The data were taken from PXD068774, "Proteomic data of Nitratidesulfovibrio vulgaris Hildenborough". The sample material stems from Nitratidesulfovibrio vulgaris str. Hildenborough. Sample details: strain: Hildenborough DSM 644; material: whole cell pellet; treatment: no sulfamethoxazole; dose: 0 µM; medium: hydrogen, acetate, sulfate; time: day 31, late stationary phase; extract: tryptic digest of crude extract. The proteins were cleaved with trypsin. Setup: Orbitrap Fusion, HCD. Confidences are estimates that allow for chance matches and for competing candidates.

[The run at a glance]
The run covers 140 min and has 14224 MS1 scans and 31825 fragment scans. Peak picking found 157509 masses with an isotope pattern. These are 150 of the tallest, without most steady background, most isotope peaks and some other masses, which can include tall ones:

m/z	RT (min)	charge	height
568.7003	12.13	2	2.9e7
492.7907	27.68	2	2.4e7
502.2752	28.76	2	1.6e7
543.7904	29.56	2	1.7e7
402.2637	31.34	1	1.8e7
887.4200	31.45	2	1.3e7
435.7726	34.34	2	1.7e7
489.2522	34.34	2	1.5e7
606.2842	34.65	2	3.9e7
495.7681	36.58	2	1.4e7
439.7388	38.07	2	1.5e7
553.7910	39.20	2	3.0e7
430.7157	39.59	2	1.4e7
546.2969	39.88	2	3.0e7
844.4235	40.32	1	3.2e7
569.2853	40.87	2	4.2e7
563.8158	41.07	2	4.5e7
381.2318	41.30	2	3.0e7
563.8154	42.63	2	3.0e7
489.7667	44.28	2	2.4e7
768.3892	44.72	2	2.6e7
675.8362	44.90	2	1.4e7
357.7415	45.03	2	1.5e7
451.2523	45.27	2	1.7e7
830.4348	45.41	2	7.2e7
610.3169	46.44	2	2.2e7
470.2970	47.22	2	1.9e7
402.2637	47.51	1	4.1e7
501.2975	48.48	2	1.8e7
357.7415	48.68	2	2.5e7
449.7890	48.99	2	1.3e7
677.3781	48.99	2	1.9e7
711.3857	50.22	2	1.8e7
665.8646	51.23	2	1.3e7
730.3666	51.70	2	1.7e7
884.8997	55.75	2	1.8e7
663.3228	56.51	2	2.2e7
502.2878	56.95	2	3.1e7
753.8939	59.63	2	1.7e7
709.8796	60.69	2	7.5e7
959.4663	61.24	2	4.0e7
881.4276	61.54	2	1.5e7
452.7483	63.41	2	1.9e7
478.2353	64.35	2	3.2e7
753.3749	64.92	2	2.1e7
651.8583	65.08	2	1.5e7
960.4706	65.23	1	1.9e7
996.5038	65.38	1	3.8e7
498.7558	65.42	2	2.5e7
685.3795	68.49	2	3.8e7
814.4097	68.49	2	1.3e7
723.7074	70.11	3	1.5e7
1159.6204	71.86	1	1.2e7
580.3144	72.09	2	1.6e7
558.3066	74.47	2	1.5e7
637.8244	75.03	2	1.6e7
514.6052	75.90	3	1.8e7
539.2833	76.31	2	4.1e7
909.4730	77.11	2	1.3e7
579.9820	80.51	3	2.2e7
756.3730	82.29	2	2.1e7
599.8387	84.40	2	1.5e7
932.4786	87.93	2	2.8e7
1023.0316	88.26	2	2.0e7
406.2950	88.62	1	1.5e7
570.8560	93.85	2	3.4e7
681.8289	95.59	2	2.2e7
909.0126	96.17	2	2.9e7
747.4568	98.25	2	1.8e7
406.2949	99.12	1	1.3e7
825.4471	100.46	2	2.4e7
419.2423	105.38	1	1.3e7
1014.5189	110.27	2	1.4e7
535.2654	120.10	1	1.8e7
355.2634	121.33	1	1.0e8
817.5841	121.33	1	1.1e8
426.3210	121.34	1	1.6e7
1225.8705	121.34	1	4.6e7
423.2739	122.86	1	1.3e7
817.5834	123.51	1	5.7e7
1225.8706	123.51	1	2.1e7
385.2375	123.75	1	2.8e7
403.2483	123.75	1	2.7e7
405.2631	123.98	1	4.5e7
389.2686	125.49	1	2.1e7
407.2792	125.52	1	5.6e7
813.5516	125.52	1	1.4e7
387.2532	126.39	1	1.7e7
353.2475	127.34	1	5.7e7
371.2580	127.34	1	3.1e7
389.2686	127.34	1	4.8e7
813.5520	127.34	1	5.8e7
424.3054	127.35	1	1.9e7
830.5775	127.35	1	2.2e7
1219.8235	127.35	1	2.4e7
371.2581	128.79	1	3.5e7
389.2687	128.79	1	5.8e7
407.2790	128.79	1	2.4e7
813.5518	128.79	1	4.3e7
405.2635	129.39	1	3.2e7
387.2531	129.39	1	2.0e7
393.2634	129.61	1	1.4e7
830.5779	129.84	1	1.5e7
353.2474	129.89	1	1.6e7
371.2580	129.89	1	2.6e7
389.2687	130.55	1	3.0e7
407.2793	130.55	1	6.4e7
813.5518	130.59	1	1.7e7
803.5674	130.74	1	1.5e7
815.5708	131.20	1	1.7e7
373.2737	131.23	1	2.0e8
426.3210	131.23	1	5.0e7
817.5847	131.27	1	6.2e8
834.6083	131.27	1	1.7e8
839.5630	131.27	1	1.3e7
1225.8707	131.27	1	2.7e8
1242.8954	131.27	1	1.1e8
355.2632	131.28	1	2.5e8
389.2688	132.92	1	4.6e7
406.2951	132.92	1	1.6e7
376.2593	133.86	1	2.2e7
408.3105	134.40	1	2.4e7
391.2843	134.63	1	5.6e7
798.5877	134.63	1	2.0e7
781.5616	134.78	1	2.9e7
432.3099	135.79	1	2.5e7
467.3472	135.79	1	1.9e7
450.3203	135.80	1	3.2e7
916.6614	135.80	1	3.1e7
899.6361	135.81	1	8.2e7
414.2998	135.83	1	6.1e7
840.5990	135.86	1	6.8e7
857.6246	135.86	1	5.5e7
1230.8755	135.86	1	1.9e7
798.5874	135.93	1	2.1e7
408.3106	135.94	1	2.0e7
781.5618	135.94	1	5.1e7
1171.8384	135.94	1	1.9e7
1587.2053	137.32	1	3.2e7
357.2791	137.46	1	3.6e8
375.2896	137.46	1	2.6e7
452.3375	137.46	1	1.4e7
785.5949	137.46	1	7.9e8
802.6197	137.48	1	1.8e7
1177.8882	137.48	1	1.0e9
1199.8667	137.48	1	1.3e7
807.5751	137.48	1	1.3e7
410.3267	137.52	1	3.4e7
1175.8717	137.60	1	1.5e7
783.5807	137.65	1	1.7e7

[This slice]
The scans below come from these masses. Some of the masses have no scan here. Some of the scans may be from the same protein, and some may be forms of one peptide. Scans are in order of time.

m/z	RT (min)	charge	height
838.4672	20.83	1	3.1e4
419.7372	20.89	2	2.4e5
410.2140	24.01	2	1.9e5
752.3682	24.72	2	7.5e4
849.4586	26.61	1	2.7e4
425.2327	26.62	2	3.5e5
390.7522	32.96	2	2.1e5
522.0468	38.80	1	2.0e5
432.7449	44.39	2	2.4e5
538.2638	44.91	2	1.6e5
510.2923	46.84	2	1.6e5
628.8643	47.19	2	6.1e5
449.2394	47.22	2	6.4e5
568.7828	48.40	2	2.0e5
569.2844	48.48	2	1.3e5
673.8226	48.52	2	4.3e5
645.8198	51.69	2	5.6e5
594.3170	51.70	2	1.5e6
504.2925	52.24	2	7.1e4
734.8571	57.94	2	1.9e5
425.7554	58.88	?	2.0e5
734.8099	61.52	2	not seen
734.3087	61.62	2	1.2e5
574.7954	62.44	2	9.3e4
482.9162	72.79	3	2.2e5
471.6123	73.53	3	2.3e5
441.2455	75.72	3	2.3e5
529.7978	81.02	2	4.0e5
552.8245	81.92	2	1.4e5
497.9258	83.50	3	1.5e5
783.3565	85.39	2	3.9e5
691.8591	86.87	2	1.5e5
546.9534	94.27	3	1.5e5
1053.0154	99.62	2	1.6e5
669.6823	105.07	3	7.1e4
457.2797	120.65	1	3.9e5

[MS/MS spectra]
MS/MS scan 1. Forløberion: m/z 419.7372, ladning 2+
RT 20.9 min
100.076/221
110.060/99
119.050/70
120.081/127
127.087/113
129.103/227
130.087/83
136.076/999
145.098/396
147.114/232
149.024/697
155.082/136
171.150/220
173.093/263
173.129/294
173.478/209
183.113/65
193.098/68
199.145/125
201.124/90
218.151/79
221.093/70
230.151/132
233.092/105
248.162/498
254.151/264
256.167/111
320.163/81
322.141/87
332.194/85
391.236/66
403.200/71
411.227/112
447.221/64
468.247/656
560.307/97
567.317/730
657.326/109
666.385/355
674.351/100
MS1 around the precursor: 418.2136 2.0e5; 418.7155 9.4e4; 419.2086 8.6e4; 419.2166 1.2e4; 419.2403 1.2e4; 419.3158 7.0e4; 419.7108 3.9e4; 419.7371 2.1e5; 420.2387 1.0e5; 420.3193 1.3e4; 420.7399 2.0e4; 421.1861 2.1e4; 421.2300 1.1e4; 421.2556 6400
ID: ATVVGYTK, probability 99%
Protein: Phenylacetate-coenzyme A ligase (paaK-2, Q72BM0)
Fragment ions: y(1) at 147.11; y(2) at 248.16; y(3) at 411.23; y(4) at 468.25; y(5) at 567.32; y(6) at 666.39; b(2) at 173.09; y(1)-H2O at 129.10; y(1)-NH3 at 130.09; y(2)-H2O at 230.15; b(2)-H2O at 155.08; b(3)-H2O at 254.15; b(7)-H2O at 674.35; a(2) at 145.10; internal VV-CO at 171.15; internal TV-CO at 173.13; internal TV-H2O at 183.11; internal GY-CO at 193.10; internal VV at 199.15; internal TV at 201.12; internal GY at 221.09; internal VVG at 256.17; internal VGY at 320.16; internal GYT at 322.14; immonium Y at 136.08

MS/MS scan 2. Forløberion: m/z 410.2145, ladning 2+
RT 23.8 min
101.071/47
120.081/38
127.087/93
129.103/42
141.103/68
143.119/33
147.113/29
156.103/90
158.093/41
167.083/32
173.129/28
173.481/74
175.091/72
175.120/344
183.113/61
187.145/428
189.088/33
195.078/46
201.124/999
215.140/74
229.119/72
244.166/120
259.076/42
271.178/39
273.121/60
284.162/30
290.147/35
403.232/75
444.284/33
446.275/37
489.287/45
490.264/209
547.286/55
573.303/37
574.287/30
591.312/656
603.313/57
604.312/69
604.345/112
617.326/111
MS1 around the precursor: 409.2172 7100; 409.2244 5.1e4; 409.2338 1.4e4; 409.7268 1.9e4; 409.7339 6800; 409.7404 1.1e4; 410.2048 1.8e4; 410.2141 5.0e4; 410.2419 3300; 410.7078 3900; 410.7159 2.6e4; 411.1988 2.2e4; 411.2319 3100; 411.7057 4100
ID: DITSLDR, probability 80%; or DLTSLDR, probability 10%
The sequence fits with Ile and with Leu.
Protein: Phenylacetate-coenzyme A ligase (paaK-2, Q72BM0)
Fragment ions, assuming the first: y(1) at 175.12; y(2) at 290.15; y(3) at 403.23; y(4) at 490.26; y(5) at 591.31; b(2) at 229.12; y(1)-NH3 at 158.09; y(2)-NH3 at 273.12; y(5)-H2O at 573.30; y(5)-NH3 at 574.29; a(2) at 201.12; internal IT-CO at 187.15; internal TS at 189.09; internal IT at 215.14

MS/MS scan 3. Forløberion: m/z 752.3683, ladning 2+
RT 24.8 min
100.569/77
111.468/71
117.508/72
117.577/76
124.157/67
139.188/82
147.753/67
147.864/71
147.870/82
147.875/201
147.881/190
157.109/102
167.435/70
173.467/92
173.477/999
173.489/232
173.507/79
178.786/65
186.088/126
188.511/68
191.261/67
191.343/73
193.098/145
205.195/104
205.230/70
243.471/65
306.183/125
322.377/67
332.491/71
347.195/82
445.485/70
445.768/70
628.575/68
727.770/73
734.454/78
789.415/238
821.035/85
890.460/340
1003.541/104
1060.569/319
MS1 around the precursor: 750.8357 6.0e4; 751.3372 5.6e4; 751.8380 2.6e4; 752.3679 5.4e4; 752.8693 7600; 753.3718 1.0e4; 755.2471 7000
ID: ANEEGLTSQQVAEK, probability 90%
Protein: Cysteine--tRNA ligase (cysS, Q72BQ5)
Fragment ions: y(3) at 347.20; y(7) at 789.42; y(8) at 890.46; y(9) at 1003.54; y(10) at 1060.57; b(2) at 186.09

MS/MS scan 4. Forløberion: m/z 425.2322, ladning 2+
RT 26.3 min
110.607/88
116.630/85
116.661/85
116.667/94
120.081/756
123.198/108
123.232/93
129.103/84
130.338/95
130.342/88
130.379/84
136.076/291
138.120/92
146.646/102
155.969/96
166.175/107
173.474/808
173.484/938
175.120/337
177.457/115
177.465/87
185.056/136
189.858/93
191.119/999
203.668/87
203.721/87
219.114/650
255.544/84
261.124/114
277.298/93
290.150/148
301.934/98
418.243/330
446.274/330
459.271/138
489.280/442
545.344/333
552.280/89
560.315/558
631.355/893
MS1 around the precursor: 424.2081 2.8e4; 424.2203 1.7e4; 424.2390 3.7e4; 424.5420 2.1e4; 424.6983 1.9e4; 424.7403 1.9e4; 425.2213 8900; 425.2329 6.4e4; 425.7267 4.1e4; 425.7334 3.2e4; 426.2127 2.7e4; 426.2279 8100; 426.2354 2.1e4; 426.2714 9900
ID: AFAAAGVSR, probability 99%
Protein: Phenylacetate-coenzyme A ligase (paaK-2, Q72BM0)
Fragment ions: y(1) at 175.12; y(4) at 418.24; y(5) at 489.28; y(6) at 560.32; y(7) at 631.36; b(2) at 219.11; b(3) at 290.15; a(2) at 191.12; immonium F at 120.08

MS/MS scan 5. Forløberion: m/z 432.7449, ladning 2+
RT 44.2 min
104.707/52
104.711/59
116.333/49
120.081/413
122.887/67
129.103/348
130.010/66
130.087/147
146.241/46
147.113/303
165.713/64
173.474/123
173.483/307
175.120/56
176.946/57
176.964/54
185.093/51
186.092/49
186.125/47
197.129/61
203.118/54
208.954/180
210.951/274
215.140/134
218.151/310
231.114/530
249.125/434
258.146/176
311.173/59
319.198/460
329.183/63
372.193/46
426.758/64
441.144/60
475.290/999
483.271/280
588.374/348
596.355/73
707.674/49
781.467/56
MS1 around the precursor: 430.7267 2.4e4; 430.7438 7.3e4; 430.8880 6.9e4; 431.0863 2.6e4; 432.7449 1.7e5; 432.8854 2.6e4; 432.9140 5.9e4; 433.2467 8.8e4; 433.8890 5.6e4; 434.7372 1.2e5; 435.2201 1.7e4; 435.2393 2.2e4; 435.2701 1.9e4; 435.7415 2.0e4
ID: EFLGVTAK, probability 99%
Protein: Phenylacetate-coenzyme A ligase (paaK-2, Q72BM0)
Fragment ions: y(1) at 147.11; y(2) at 218.15; y(3) at 319.20; y(5) at 475.29; y(6) at 588.37; y(1)-H2O at 129.10; y(1)-NH3 at 130.09; b(3)-H2O at 372.19; a(2) at 249.13; internal GVT at 258.15; internal GVTA at 329.18; immonium F at 120.08

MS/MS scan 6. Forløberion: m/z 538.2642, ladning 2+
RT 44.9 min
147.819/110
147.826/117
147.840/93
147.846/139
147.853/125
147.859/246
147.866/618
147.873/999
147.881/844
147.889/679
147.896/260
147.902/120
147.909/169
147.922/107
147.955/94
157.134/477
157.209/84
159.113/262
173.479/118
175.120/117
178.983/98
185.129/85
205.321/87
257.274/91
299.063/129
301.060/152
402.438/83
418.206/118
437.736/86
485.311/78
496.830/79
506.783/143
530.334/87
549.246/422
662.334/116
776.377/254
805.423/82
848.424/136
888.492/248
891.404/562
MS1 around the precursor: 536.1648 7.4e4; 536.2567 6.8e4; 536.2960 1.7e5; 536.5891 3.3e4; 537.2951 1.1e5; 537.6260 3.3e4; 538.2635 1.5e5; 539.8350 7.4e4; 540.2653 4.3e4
ID: ALDNLMENR, probability 99%
Protein: ABC transporter, ATP-binding protein/permease protein (DVU_1671, Q72BG5)
Fragment ions: y(1) at 175.12; y(3) at 418.21; y(4) at 549.25; y(5) at 662.33; y(6) at 776.38; y(7) at 891.40; b(2) at 185.13; a(2) at 157.13

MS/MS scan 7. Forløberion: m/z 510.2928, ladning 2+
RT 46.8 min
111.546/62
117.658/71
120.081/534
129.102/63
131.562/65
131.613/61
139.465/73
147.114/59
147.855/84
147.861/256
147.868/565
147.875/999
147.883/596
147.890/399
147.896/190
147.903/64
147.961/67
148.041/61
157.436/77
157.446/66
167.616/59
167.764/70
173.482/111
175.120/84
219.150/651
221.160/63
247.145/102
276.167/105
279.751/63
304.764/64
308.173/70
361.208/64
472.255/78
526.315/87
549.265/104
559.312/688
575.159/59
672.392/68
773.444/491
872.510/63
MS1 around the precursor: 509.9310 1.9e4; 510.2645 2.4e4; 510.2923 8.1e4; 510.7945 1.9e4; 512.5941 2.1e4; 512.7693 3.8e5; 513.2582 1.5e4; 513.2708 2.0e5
ID: FVTLPTVDK, probability 99%
Protein: Ribosomal silencing factor RsfS (rsfS, Q72BL7)
Fragment ions: y(1) at 147.11; y(3) at 361.21; y(5) at 559.31; y(6) at 672.39; y(7) at 773.44; y(8) at 872.51; b(2) at 247.15; y(1)-H2O at 129.10; a(2) at 219.15; immonium F at 120.08

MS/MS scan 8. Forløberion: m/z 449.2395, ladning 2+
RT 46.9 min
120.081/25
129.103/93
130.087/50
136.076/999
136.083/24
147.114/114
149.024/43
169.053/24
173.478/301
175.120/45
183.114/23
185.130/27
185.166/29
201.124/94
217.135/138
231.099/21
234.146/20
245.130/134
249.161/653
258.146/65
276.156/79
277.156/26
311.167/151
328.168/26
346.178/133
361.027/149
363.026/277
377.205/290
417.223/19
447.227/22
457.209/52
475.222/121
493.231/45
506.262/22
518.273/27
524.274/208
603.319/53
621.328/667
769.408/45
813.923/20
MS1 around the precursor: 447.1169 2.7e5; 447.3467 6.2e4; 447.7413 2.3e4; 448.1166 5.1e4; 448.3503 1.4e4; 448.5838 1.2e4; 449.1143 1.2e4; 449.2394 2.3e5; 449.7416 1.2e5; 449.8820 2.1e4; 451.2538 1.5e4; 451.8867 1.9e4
ID: YLPFTEK, probability 99%
Protein: Phenylacetate-coenzyme A ligase (paaK-2, Q72BM0)
Fragment ions: y(1) at 147.11; y(2) at 276.16; y(3) at 377.21; y(4) at 524.27; y(5) at 621.33; y(5) 2+ at 311.17; b(2) at 277.16; y(1)-H2O at 129.10; y(1)-NH3 at 130.09; y(2)-H2O at 258.15; y(4)-H2O at 506.26; y(5)-H2O at 603.32; a(2) at 249.16; internal PF-CO at 217.14; internal TE at 231.10; internal PF at 245.13; internal PFT-H2O at 328.17; internal PFT at 346.18; internal PFTE at 475.22; immonium F at 120.08; immonium Y at 136.08

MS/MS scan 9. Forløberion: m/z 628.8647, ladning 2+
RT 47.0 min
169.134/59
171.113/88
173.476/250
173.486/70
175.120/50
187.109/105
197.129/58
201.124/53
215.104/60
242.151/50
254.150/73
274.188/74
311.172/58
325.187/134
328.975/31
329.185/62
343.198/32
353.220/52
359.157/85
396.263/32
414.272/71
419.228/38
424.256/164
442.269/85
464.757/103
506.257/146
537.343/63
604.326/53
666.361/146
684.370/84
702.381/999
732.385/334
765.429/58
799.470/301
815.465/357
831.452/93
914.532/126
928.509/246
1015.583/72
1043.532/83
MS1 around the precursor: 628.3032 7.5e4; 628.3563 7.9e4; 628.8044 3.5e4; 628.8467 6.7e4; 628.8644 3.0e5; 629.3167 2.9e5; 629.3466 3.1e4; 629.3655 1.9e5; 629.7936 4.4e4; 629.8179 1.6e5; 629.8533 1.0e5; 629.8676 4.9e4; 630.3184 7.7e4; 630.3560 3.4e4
ID: LGATVIPVSGGGTK, probability 99%
Protein: Phenylacetate-coenzyme A ligase (paaK-2, Q72BM0)
Fragment ions: y(5) at 419.23; y(6) at 506.26; y(8) at 702.38; y(9) at 815.47; y(10) at 914.53; y(11) at 1015.58; b(2) at 171.11; b(3) at 242.15; b(4) at 343.20; b(5) at 442.27; y(8)-H2O at 684.37; b(4)-H2O at 325.19; b(5)-H2O at 424.26; b(6)-H2O at 537.34; a(5) at 414.27; internal PV-CO at 169.13; internal VS at 187.11; internal PV at 197.13; internal TV at 201.12; internal GATV at 329.19

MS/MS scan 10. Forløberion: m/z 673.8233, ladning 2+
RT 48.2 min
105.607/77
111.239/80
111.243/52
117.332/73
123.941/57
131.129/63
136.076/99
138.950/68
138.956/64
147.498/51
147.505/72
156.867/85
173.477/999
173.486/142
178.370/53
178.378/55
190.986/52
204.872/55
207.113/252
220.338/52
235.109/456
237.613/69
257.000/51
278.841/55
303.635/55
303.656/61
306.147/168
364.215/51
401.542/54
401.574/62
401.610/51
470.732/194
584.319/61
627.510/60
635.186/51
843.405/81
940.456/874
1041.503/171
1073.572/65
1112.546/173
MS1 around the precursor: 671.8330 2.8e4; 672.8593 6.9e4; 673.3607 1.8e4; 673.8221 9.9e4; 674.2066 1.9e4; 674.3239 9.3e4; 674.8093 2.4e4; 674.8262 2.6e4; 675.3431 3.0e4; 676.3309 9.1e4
ID: AYATPSGDVYFR, probability 90%
Protein: Cysteine--tRNA ligase (cysS, Q72BQ5)
Fragment ions: y(4) at 584.32; y(7) at 843.41; y(8) at 940.46; y(8) 2+ at 470.73; y(9) at 1041.50; y(10) at 1112.55; b(2) at 235.11; b(3) at 306.15; a(2) at 207.11; immonium Y at 136.08

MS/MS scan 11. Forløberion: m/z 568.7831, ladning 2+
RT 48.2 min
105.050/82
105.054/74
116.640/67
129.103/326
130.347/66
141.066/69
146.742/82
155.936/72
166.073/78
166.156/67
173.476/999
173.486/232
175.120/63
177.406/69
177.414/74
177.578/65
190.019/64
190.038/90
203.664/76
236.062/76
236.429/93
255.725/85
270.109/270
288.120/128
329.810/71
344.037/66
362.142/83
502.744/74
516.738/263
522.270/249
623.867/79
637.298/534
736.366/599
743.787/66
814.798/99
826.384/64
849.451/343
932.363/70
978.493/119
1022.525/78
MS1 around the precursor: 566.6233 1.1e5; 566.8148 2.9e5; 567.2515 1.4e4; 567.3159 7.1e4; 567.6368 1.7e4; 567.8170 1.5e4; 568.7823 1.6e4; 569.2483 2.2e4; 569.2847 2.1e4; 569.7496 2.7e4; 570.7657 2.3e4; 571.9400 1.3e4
ID: ASELVDEAFR, probability 99%
Protein: Hydroxypyruvate reductase, putative (DVU_0765, Q72E14)
Fragment ions: y(1) at 175.12; y(4) at 522.27; y(5) at 637.30; y(6) at 736.37; y(7) at 849.45; y(8) at 978.49; b(3) at 288.12; b(2)-H2O at 141.07; b(3)-H2O at 270.11

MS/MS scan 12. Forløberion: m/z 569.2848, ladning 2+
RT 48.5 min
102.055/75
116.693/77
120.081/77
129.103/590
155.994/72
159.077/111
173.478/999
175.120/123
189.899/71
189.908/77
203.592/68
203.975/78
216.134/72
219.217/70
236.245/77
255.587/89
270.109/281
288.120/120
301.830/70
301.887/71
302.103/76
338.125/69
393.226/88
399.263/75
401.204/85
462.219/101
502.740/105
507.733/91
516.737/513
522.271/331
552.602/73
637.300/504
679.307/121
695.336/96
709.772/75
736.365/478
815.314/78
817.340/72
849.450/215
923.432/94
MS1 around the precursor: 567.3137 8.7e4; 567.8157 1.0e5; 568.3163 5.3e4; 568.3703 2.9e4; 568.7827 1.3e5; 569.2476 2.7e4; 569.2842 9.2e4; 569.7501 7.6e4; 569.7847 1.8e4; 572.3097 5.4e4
ID: ASELVDEAFR as its M+1 isotope, probability 99%
Protein: Hydroxypyruvate reductase, putative (DVU_0765, Q72E14)
Fragment ions: y(1) at 175.12; y(3) at 393.23; y(4) at 522.27; y(5) at 637.30; y(6) at 736.37; y(7) at 849.45; b(2) at 159.08; b(3) at 288.12; b(4) at 401.20; b(3)-H2O at 270.11; immonium E at 102.06; immonium F at 120.08

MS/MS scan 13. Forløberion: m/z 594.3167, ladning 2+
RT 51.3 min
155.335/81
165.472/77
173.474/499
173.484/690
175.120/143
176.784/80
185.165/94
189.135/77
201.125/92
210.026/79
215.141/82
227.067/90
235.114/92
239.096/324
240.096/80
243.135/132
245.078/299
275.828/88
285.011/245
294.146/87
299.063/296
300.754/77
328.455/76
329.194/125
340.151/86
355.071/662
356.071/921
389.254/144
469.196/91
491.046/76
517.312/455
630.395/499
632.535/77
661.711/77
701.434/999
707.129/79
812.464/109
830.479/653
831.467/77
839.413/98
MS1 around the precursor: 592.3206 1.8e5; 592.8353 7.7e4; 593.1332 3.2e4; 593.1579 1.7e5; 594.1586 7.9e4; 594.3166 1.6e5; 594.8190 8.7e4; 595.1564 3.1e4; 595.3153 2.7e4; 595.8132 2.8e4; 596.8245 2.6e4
ID: EDLEALQLTR, probability 99%
Protein: Phenylacetate-coenzyme A ligase (paaK-2, Q72BM0)
Fragment ions: y(1) at 175.12; y(3) at 389.25; y(4) at 517.31; y(5) at 630.40; y(6) at 701.43; y(7) at 830.48; b(2) at 245.08; y(7)-H2O at 812.46; b(2)-H2O at 227.07; b(3)-H2O at 340.15; b(4)-H2O at 469.20

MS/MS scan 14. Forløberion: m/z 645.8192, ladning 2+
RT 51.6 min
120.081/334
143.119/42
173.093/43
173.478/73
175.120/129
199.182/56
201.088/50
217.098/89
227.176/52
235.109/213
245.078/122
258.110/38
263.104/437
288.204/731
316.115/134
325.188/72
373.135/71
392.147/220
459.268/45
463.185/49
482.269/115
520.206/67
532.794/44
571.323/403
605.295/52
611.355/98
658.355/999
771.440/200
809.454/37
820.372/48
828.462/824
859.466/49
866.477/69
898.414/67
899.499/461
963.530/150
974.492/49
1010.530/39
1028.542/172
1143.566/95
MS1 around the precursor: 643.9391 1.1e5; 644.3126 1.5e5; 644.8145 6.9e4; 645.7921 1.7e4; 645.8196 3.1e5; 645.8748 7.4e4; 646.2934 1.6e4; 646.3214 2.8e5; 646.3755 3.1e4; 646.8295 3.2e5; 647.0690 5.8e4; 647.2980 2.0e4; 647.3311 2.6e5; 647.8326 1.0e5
ID: FDEAGISPADIR, probability 99%
Protein: Phenylacetate-coenzyme A ligase (paaK-2, Q72BM0)
Fragment ions: y(1) at 175.12; y(2) at 288.20; y(5) at 571.32; y(6) at 658.36; y(7) at 771.44; y(8) at 828.46; y(9) at 899.50; y(10) at 1028.54; y(11) at 1143.57; b(2) at 263.10; b(3) at 392.15; b(4) at 463.19; b(5) at 520.21; y(10)-H2O at 1010.53; a(2) at 235.11; internal EA-CO at 173.09; internal EA at 201.09; internal DE at 245.08; internal EAG at 258.11; internal DEA at 316.12; internal DEAG at 373.14; immonium F at 120.08

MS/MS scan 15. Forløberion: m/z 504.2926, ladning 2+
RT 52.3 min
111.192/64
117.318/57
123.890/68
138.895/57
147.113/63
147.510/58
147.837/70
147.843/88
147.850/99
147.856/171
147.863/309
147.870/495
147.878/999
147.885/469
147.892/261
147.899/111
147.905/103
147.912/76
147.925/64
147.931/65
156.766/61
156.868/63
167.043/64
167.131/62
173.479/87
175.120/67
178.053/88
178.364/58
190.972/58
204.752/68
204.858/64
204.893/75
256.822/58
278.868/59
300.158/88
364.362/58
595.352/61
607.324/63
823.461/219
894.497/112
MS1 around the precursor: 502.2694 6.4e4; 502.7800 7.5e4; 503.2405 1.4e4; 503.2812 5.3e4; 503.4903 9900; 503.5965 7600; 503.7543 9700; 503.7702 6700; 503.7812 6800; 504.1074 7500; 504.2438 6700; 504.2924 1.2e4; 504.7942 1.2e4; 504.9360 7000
ID: LADIAYTLK, probability 90%
Protein: EAL domain/GGDEF domain protein (DVU_1959, Q72AN3)
Fragment ions: y(1) at 147.11; y(5) at 595.35; y(7) at 823.46; y(8) at 894.50; b(3) at 300.16

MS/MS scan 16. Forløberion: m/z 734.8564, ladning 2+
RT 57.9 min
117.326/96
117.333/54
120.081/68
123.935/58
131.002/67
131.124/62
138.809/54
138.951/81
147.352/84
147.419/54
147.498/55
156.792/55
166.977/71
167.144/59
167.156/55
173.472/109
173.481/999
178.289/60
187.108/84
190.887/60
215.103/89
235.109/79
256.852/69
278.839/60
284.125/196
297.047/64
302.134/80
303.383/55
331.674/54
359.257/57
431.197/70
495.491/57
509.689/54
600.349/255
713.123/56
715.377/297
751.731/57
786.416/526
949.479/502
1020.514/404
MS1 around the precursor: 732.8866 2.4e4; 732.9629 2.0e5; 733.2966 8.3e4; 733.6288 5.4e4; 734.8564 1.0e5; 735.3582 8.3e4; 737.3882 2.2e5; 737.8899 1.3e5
ID: DVSFAYADGSPALR, probability 99%
Protein: ABC transporter, ATP-binding protein/permease protein (DVU_1671, Q72BG5)
Fragment ions: y(6) at 600.35; y(7) at 715.38; y(8) at 786.42; y(9) at 949.48; y(10) at 1020.51; b(2) at 215.10; b(3) at 302.13; b(3)-H2O at 284.13; b(4)-H2O at 431.20; a(2) at 187.11; internal SF at 235.11; immonium F at 120.08

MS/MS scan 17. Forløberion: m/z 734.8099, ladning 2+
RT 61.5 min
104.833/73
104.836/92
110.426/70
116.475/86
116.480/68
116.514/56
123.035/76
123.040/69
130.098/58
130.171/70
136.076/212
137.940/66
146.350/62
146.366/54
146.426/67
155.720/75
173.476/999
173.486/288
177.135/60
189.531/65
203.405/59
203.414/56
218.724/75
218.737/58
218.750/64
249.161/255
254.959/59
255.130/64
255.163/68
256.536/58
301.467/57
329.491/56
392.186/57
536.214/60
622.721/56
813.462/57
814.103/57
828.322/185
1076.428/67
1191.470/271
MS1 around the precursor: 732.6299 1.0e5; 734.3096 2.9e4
ID: YIDTFYEDMDR as its M+1 isotope, probability 75%
Protein: Cysteine--tRNA ligase (cysS, Q72BQ5), if the peptide is right
Fragment ions: y(4) at 536.21; y(6) at 828.32; y(8) at 1076.43; y(9) at 1191.47; b(3) at 392.19; a(2) at 249.16; immonium Y at 136.08

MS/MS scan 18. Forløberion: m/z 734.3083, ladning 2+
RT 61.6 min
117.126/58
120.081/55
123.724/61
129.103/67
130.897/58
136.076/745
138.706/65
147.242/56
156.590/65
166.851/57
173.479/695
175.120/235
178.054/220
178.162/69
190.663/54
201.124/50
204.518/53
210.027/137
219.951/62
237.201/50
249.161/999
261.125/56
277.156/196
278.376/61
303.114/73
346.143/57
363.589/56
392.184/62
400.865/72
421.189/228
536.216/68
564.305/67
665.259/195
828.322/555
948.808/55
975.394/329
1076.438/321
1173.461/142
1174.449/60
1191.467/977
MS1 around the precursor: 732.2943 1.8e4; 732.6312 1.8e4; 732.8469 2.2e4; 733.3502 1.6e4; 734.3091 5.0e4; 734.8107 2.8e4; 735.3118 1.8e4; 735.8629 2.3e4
ID: YIDTFYEDMDR, probability 99%
Protein: Cysteine--tRNA ligase (cysS, Q72BQ5)
Fragment ions: y(1) at 175.12; y(3) at 421.19; y(4) at 536.22; y(5) at 665.26; y(6) at 828.32; y(7) at 975.39; y(8) at 1076.44; y(9) at 1191.47; b(2) at 277.16; b(3) at 392.18; y(9)-H2O at 1173.46; y(9)-NH3 at 1174.45; a(2) at 249.16; immonium F at 120.08; immonium Y at 136.08

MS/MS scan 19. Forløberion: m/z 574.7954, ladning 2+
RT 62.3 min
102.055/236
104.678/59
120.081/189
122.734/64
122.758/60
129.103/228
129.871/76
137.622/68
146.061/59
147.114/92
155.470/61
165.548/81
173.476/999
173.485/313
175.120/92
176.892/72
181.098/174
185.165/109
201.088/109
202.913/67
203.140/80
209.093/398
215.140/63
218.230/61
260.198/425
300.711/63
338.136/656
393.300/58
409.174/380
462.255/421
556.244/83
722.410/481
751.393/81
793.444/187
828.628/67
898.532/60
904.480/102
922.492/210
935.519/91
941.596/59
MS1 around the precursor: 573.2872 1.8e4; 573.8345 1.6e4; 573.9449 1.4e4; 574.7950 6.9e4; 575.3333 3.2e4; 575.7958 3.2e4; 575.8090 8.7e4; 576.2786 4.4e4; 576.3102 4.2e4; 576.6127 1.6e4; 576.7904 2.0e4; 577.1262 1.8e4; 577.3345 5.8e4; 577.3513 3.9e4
ID: EPEAFLSDLK, probability 99%
Protein: Cysteine--tRNA ligase (cysS, Q72BQ5)
Fragment ions: y(1) at 147.11; y(2) at 260.20; y(4) at 462.26; y(6) at 722.41; y(7) at 793.44; y(8) at 922.49; y(1)-H2O at 129.10; y(8)-H2O at 904.48; b(2)-H2O at 209.09; b(3)-H2O at 338.14; b(4)-H2O at 409.17; b(5)-H2O at 556.24; a(1) at 102.06; internal EA at 201.09; immonium F at 120.08

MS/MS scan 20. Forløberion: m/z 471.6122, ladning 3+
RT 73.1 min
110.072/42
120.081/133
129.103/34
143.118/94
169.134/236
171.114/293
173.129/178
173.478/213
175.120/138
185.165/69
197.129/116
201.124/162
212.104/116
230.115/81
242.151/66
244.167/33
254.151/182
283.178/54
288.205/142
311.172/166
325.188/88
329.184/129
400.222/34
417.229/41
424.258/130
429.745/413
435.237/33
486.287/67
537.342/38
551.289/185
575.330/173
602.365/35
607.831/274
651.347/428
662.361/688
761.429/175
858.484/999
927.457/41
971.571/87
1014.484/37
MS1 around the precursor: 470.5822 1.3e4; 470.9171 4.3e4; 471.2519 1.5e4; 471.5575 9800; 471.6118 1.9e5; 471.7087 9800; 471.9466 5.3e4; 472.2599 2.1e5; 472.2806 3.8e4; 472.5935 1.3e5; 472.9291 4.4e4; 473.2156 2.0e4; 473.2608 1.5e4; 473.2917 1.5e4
Compared with scan 9, this peptide measures about 156.10 Da heavier. Shared peaks include that scan's b(2) and b(3). Shifted by that mass: that scan's y(5) to 575.33 (y(6) here), y(6) to 662.36 (y(7) here), y(8) to 858.48 (y(9) here), y(9) to 971.57 (y(10) here).
ID: LGATVIPVSGGGTKR, probability 99%
Protein: Phenylacetate-coenzyme A ligase (paaK-2, Q72BM0)
Fragment ions: y(1) at 175.12; y(6) at 575.33; y(7) at 662.36; y(8) at 761.43; y(9) at 858.48; y(9) 2+ at 429.75; y(10) at 971.57; y(10) 2+ at 486.29; b(2) at 171.11; b(3) at 242.15; b(4)-H2O at 325.19; b(5)-H2O at 424.26; b(6)-H2O at 537.34; a(2) at 143.12; internal PV-CO at 169.13; internal TV-CO at 173.13; internal PV at 197.13; internal TV at 201.12; internal GAT-H2O at 212.10; internal GAT at 230.12; internal GATV at 329.18

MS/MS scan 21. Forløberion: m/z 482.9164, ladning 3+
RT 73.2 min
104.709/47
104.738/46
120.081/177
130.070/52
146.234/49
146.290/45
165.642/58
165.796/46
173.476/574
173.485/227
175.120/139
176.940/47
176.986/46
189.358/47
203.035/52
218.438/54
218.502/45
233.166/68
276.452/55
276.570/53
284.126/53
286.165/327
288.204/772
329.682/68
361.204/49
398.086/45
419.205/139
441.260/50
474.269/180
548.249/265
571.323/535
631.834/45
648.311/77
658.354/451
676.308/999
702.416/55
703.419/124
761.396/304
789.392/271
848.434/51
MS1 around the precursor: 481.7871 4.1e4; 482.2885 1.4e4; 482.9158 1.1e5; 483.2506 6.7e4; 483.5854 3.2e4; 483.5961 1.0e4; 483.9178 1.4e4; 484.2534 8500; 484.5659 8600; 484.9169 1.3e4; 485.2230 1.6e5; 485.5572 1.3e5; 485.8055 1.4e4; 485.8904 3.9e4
Against scan 14, the neutral mass is about 156.10 Da heavier. The peaks in common include scan 14's y(1), y(2), y(5) and y(6). Moved by the same mass: scan 14's b(2) to 419.21 (b(3) here), b(3) to 548.25 (b(4) here), b(5) to 676.31 (b(6) here).
ID: RFDEAGISPADIR, probability 99%
Protein: Phenylacetate-coenzyme A ligase (paaK-2, Q72BM0)
Fragment ions: y(1) at 175.12; y(2) at 288.20; y(4) at 474.27; y(5) at 571.32; y(5) 2+ at 286.17; y(6) at 658.35; y(6) 2+ at 329.68; b(3) at 419.21; b(4) at 548.25; b(6) at 676.31; b(7) at 789.39; a(6) at 648.31; a(7) at 761.40; internal PAD at 284.13; immonium F at 120.08

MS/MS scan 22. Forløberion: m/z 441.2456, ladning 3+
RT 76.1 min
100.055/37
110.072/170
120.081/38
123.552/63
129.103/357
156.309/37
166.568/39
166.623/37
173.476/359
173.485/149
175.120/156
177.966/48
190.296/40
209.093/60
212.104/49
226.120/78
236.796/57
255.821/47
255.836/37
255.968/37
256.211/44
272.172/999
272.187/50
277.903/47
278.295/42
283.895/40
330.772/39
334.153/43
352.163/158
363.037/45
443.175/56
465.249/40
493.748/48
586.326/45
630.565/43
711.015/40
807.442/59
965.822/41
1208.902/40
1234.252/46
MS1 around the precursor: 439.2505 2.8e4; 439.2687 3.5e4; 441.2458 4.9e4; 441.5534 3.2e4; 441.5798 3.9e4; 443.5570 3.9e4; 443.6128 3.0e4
ID: unidentified

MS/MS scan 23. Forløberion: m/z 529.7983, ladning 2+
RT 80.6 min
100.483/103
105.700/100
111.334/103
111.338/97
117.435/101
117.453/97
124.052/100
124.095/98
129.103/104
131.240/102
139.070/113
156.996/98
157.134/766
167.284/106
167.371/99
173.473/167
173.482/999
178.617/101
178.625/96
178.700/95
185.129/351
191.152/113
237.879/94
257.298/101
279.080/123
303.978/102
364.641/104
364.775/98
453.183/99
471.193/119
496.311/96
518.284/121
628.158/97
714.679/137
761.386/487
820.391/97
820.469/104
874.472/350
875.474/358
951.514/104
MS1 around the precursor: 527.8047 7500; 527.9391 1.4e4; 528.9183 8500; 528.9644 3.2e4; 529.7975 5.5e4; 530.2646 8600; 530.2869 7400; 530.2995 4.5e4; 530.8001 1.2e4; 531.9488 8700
ID: AIIGWLEEK, probability 90%
Protein: Ribosomal silencing factor RsfS (rsfS, Q72BL7)
Fragment ions: y(4) at 518.28; y(6) at 761.39; y(7) at 874.47; b(2) at 185.13; y(1)-H2O at 129.10; a(2) at 157.13; y(7) M+1 at 875.47

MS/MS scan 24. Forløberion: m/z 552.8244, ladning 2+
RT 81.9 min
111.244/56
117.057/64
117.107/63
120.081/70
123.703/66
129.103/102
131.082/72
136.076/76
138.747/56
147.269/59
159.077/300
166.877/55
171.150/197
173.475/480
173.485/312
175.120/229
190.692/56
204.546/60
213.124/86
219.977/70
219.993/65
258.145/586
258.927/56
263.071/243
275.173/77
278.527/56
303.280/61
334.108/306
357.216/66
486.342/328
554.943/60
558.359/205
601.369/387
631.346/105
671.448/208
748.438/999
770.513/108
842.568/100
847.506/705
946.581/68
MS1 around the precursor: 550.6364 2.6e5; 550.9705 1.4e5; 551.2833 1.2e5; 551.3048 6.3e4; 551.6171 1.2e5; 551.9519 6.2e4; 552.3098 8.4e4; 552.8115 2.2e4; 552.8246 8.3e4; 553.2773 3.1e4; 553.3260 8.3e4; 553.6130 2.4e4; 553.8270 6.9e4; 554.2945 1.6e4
ID: SAVVFDVLVR, probability 99%
Protein: Cysteine--tRNA ligase (cysS, Q72BQ5)
Fragment ions: y(1) at 175.12; y(4) at 486.34; y(5) at 601.37; y(6) at 748.44; y(7) at 847.51; y(8) at 946.58; b(2) at 159.08; b(3) at 258.15; b(4) at 357.22; a(2) at 131.08; immonium F at 120.08

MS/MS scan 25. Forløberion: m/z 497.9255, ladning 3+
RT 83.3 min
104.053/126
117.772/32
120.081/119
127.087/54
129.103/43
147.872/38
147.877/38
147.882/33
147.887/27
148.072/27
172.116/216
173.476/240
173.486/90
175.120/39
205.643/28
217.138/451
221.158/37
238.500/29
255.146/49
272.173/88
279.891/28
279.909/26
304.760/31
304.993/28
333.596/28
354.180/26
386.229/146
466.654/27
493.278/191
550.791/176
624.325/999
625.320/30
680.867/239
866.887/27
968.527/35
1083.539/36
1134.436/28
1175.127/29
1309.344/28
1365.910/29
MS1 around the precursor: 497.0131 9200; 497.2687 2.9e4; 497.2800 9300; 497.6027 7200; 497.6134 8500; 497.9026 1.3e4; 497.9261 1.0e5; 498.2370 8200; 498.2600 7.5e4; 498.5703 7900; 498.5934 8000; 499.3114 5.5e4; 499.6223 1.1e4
ID: MIFDVDRETLPR, probability 99%
Protein: Phenylacetate-coenzyme A ligase (paaK-2, Q72BM0)
Fragment ions: y(1) at 175.12; y(2) at 272.17; y(6) 2+ at 386.23; y(8) 2+ at 493.28; y(9) 2+ at 550.79; y(10) 2+ at 624.33; y(11) 2+ at 680.87; y(2)-NH3 at 255.15; y(8)-NH3 at 968.53; y(9)-NH3 at 1083.54; a(2) at 217.14; immonium M at 104.05; immonium F at 120.08

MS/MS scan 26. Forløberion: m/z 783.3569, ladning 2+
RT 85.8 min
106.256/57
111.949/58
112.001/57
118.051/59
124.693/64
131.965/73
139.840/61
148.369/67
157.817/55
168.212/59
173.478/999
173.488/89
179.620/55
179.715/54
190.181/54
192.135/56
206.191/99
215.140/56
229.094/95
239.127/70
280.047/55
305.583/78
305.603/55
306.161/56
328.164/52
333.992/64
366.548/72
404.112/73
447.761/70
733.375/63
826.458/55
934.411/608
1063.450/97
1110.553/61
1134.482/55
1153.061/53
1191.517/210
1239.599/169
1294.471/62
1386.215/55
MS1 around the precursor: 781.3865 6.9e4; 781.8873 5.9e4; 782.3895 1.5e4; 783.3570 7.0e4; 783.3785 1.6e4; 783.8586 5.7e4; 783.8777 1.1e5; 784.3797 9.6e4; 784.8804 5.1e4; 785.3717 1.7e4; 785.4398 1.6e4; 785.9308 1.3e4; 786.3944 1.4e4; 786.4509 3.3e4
ID: AGVFGAEPWSEEMR, probability 90%
Protein: Phenylacetate-coenzyme A ligase (paaK-2, Q72BM0)
Fragment ions: y(2) at 306.16; y(7) at 934.41; y(8) at 1063.45; y(9) at 1134.48; y(10) at 1191.52
Probable second peptide in the scan: NNVEFMVADEASLK (2+), giving b(2) at 229.09; b(3) at 328.16; y(7) at 733.38; y(10) at 1110.55; y(11) at 1239.60

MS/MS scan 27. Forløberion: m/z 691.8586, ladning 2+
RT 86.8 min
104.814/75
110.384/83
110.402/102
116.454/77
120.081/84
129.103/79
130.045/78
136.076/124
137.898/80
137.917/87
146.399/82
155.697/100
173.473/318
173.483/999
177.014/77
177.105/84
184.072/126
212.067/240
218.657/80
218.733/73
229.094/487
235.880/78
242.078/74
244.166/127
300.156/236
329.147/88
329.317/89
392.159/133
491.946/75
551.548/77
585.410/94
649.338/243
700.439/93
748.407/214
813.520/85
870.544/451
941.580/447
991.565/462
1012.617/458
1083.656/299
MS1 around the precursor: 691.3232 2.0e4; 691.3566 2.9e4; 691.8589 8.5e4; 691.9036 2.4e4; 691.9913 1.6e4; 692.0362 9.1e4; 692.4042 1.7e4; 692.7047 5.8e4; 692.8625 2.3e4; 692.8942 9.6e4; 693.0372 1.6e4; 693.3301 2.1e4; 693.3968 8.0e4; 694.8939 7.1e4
ID: NNYPYGLFAVPK, probability 90%
Protein: Phenylacetate-coenzyme A ligase (paaK-2, Q72BM0)
Fragment ions: y(2) at 244.17; y(9) at 991.57; b(2) at 229.09; b(3) at 392.16; y(1)-H2O at 129.10; b(2)-NH3 at 212.07; internal PYGLFA at 649.34; immonium F at 120.08; immonium Y at 136.08
Probable second peptide in the scan: ADIAAAGLDLVVVR (2+), giving b(3) at 300.16; y(5) at 585.41; y(6) at 700.44; y(7) at 813.52; y(8) at 870.54; y(9) at 941.58; y(10) at 1012.62; y(11) at 1083.66

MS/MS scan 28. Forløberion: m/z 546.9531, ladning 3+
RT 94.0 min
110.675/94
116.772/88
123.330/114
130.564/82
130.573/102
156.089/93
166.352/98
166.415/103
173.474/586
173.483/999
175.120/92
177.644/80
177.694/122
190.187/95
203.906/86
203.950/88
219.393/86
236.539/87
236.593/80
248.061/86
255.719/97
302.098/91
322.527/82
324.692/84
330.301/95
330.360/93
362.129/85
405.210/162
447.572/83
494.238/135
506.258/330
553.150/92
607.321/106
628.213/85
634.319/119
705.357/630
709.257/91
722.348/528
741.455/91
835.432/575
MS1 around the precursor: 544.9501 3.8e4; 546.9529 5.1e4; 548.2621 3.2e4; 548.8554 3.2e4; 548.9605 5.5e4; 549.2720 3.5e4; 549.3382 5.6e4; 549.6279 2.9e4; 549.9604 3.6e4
ID: AAHDVLDLVAQTTER, probability 99%
Protein: Hydroxypyruvate reductase, putative (DVU_0765, Q72E14)
Fragment ions: y(1) at 175.12; y(3) at 405.21; y(4) at 506.26; y(5) at 634.32; y(6) at 705.36; b(5) at 494.24; b(6) at 607.32; b(7) at 722.35; b(8) at 835.43

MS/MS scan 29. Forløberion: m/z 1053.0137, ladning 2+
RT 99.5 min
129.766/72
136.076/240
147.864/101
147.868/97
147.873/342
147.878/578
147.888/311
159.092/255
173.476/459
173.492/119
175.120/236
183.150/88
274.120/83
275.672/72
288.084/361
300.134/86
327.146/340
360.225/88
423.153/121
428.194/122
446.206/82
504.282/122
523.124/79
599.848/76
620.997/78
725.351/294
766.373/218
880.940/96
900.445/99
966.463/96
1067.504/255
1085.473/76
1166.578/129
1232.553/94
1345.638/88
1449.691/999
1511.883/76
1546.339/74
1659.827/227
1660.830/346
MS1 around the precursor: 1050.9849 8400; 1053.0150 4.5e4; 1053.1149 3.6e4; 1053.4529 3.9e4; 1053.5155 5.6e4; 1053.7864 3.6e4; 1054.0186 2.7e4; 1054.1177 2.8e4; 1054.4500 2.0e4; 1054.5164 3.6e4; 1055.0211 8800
ID: WSATPLPADVTAEFDTLDR, probability 99%
Protein: Cysteine--tRNA ligase (cysS, Q72BQ5)
Fragment ions: y(1) at 175.12; y(4) at 504.28; y(6) at 766.37; y(8) at 966.46; y(9) at 1067.50; y(10) at 1166.58; y(13) at 1449.69; y(13) 2+ at 725.35; y(15) at 1659.83; y(16) 2+ at 880.94; b(2) at 274.12; b(4) at 446.21; b(3)-H2O at 327.15; b(4)-H2O at 428.19; immonium W at 159.09; y(15) M+1 at 1660.83
Probable second peptide in the scan: DGDYVTSC[+57.0215]TEAC[+57.0215]PNGAIIFGDFNNPEHR (3+), giving b(3) at 288.08; y(9) at 1085.47; y(10) at 1232.55; y(11) at 1345.64

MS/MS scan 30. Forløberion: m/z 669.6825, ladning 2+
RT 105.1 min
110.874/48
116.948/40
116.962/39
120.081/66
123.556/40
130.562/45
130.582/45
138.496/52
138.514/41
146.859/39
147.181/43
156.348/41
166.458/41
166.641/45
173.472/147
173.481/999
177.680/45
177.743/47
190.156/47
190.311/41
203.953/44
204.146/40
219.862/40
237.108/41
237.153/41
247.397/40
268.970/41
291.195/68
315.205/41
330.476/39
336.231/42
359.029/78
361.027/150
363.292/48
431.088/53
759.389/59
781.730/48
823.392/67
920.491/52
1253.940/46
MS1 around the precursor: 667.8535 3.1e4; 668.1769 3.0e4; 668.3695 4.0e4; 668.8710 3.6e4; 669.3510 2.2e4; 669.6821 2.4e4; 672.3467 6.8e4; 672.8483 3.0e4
ID: no peptide assigned

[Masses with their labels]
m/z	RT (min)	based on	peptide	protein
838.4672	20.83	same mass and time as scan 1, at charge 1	ATVVGYTK	paaK-2
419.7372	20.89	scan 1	ATVVGYTK	paaK-2
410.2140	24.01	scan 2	DITSLDR (I or L uncertain)	paaK-2
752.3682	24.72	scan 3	ANEEGLTSQQVAEK	cysS
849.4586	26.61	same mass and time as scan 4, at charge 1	AFAAAGVSR	paaK-2
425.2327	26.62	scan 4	AFAAAGVSR	paaK-2
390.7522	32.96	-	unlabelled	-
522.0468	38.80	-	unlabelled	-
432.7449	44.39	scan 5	EFLGVTAK	paaK-2
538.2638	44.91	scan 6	ALDNLMENR	ABC transporter, ATP-binding protein/permease protein (Q72BG5)
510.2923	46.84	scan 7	FVTLPTVDK	rsfS
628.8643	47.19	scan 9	LGATVIPVSGGGTK	paaK-2
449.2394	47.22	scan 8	YLPFTEK	paaK-2
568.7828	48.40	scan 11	ASELVDEAFR	Hydroxypyruvate reductase, putative (Q72E14)
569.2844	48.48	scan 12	ASELVDEAFR as its M+1 isotope	Hydroxypyruvate reductase, putative (Q72E14)
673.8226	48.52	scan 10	AYATPSGDVYFR	cysS
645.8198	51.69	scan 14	FDEAGISPADIR	paaK-2
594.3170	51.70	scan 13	EDLEALQLTR	paaK-2
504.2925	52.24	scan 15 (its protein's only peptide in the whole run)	LADIAYTLK	EAL domain/GGDEF domain protein (Q72AN3) (rests on one peptide)
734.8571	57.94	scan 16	DVSFAYADGSPALR	ABC transporter, ATP-binding protein/permease protein (Q72BG5)
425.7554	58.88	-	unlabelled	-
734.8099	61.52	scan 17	YIDTFYEDMDR as its M+1 isotope (uncertain)	cysS, if the peptide is right
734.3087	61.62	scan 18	YIDTFYEDMDR	cysS
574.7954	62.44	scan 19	EPEAFLSDLK	cysS
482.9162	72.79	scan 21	RFDEAGISPADIR	paaK-2
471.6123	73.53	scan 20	LGATVIPVSGGGTKR	paaK-2
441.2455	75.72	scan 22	unlabelled	-
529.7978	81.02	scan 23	AIIGWLEEK	rsfS
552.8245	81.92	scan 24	SAVVFDVLVR	cysS
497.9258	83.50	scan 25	MIFDVDRETLPR	paaK-2
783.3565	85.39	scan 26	AGVFGAEPWSEEMR	paaK-2
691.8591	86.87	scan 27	NNYPYGLFAVPK	paaK-2
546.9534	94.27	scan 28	AAHDVLDLVAQTTER	Hydroxypyruvate reductase, putative (Q72E14)
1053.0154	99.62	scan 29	WSATPLPADVTAEFDTLDR	cysS
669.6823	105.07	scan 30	unlabelled	-
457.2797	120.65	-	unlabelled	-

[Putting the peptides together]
- Scans 1, 2, 4, 5, 8, 9, 13, 14, 20, 21, 25, 26 and 27: 13 peptides of Phenylacetate-coenzyme A ligase (paaK-2, Q72BM0). These scans cover residues 1-22, 40-52, 59-65, 70-81, 97-104, 117-125, 151-165, 206-219, 302-308 and 401-408 of its 435 residues.
- Scans 3, 10, 18, 19, 24 and 29: 6 peptides of Cysteine--tRNA ligase (cysS, Q72BQ5). These scans cover residues 42-51, 77-101, 133-144, 334-352 and 417-426 of its 485 residues. Scan 17 may belong here too.
- Scans 6 and 16: 2 peptides of ABC transporter, ATP-binding protein/permease protein (DVU_1671, Q72BG5). These scans cover residues 349-362 and 523-531 of its 601 residues.
- Scans 7 and 23: 2 peptides of Ribosomal silencing factor RsfS (rsfS, Q72BL7). These scans cover residues 8-16 and 19-27 of its 134 residues.
- Scans 11, 12 and 28: 2 peptides of Hydroxypyruvate reductase, putative (DVU_0765, Q72E14). These scans cover residues 111-125 and 308-317 of its 454 residues.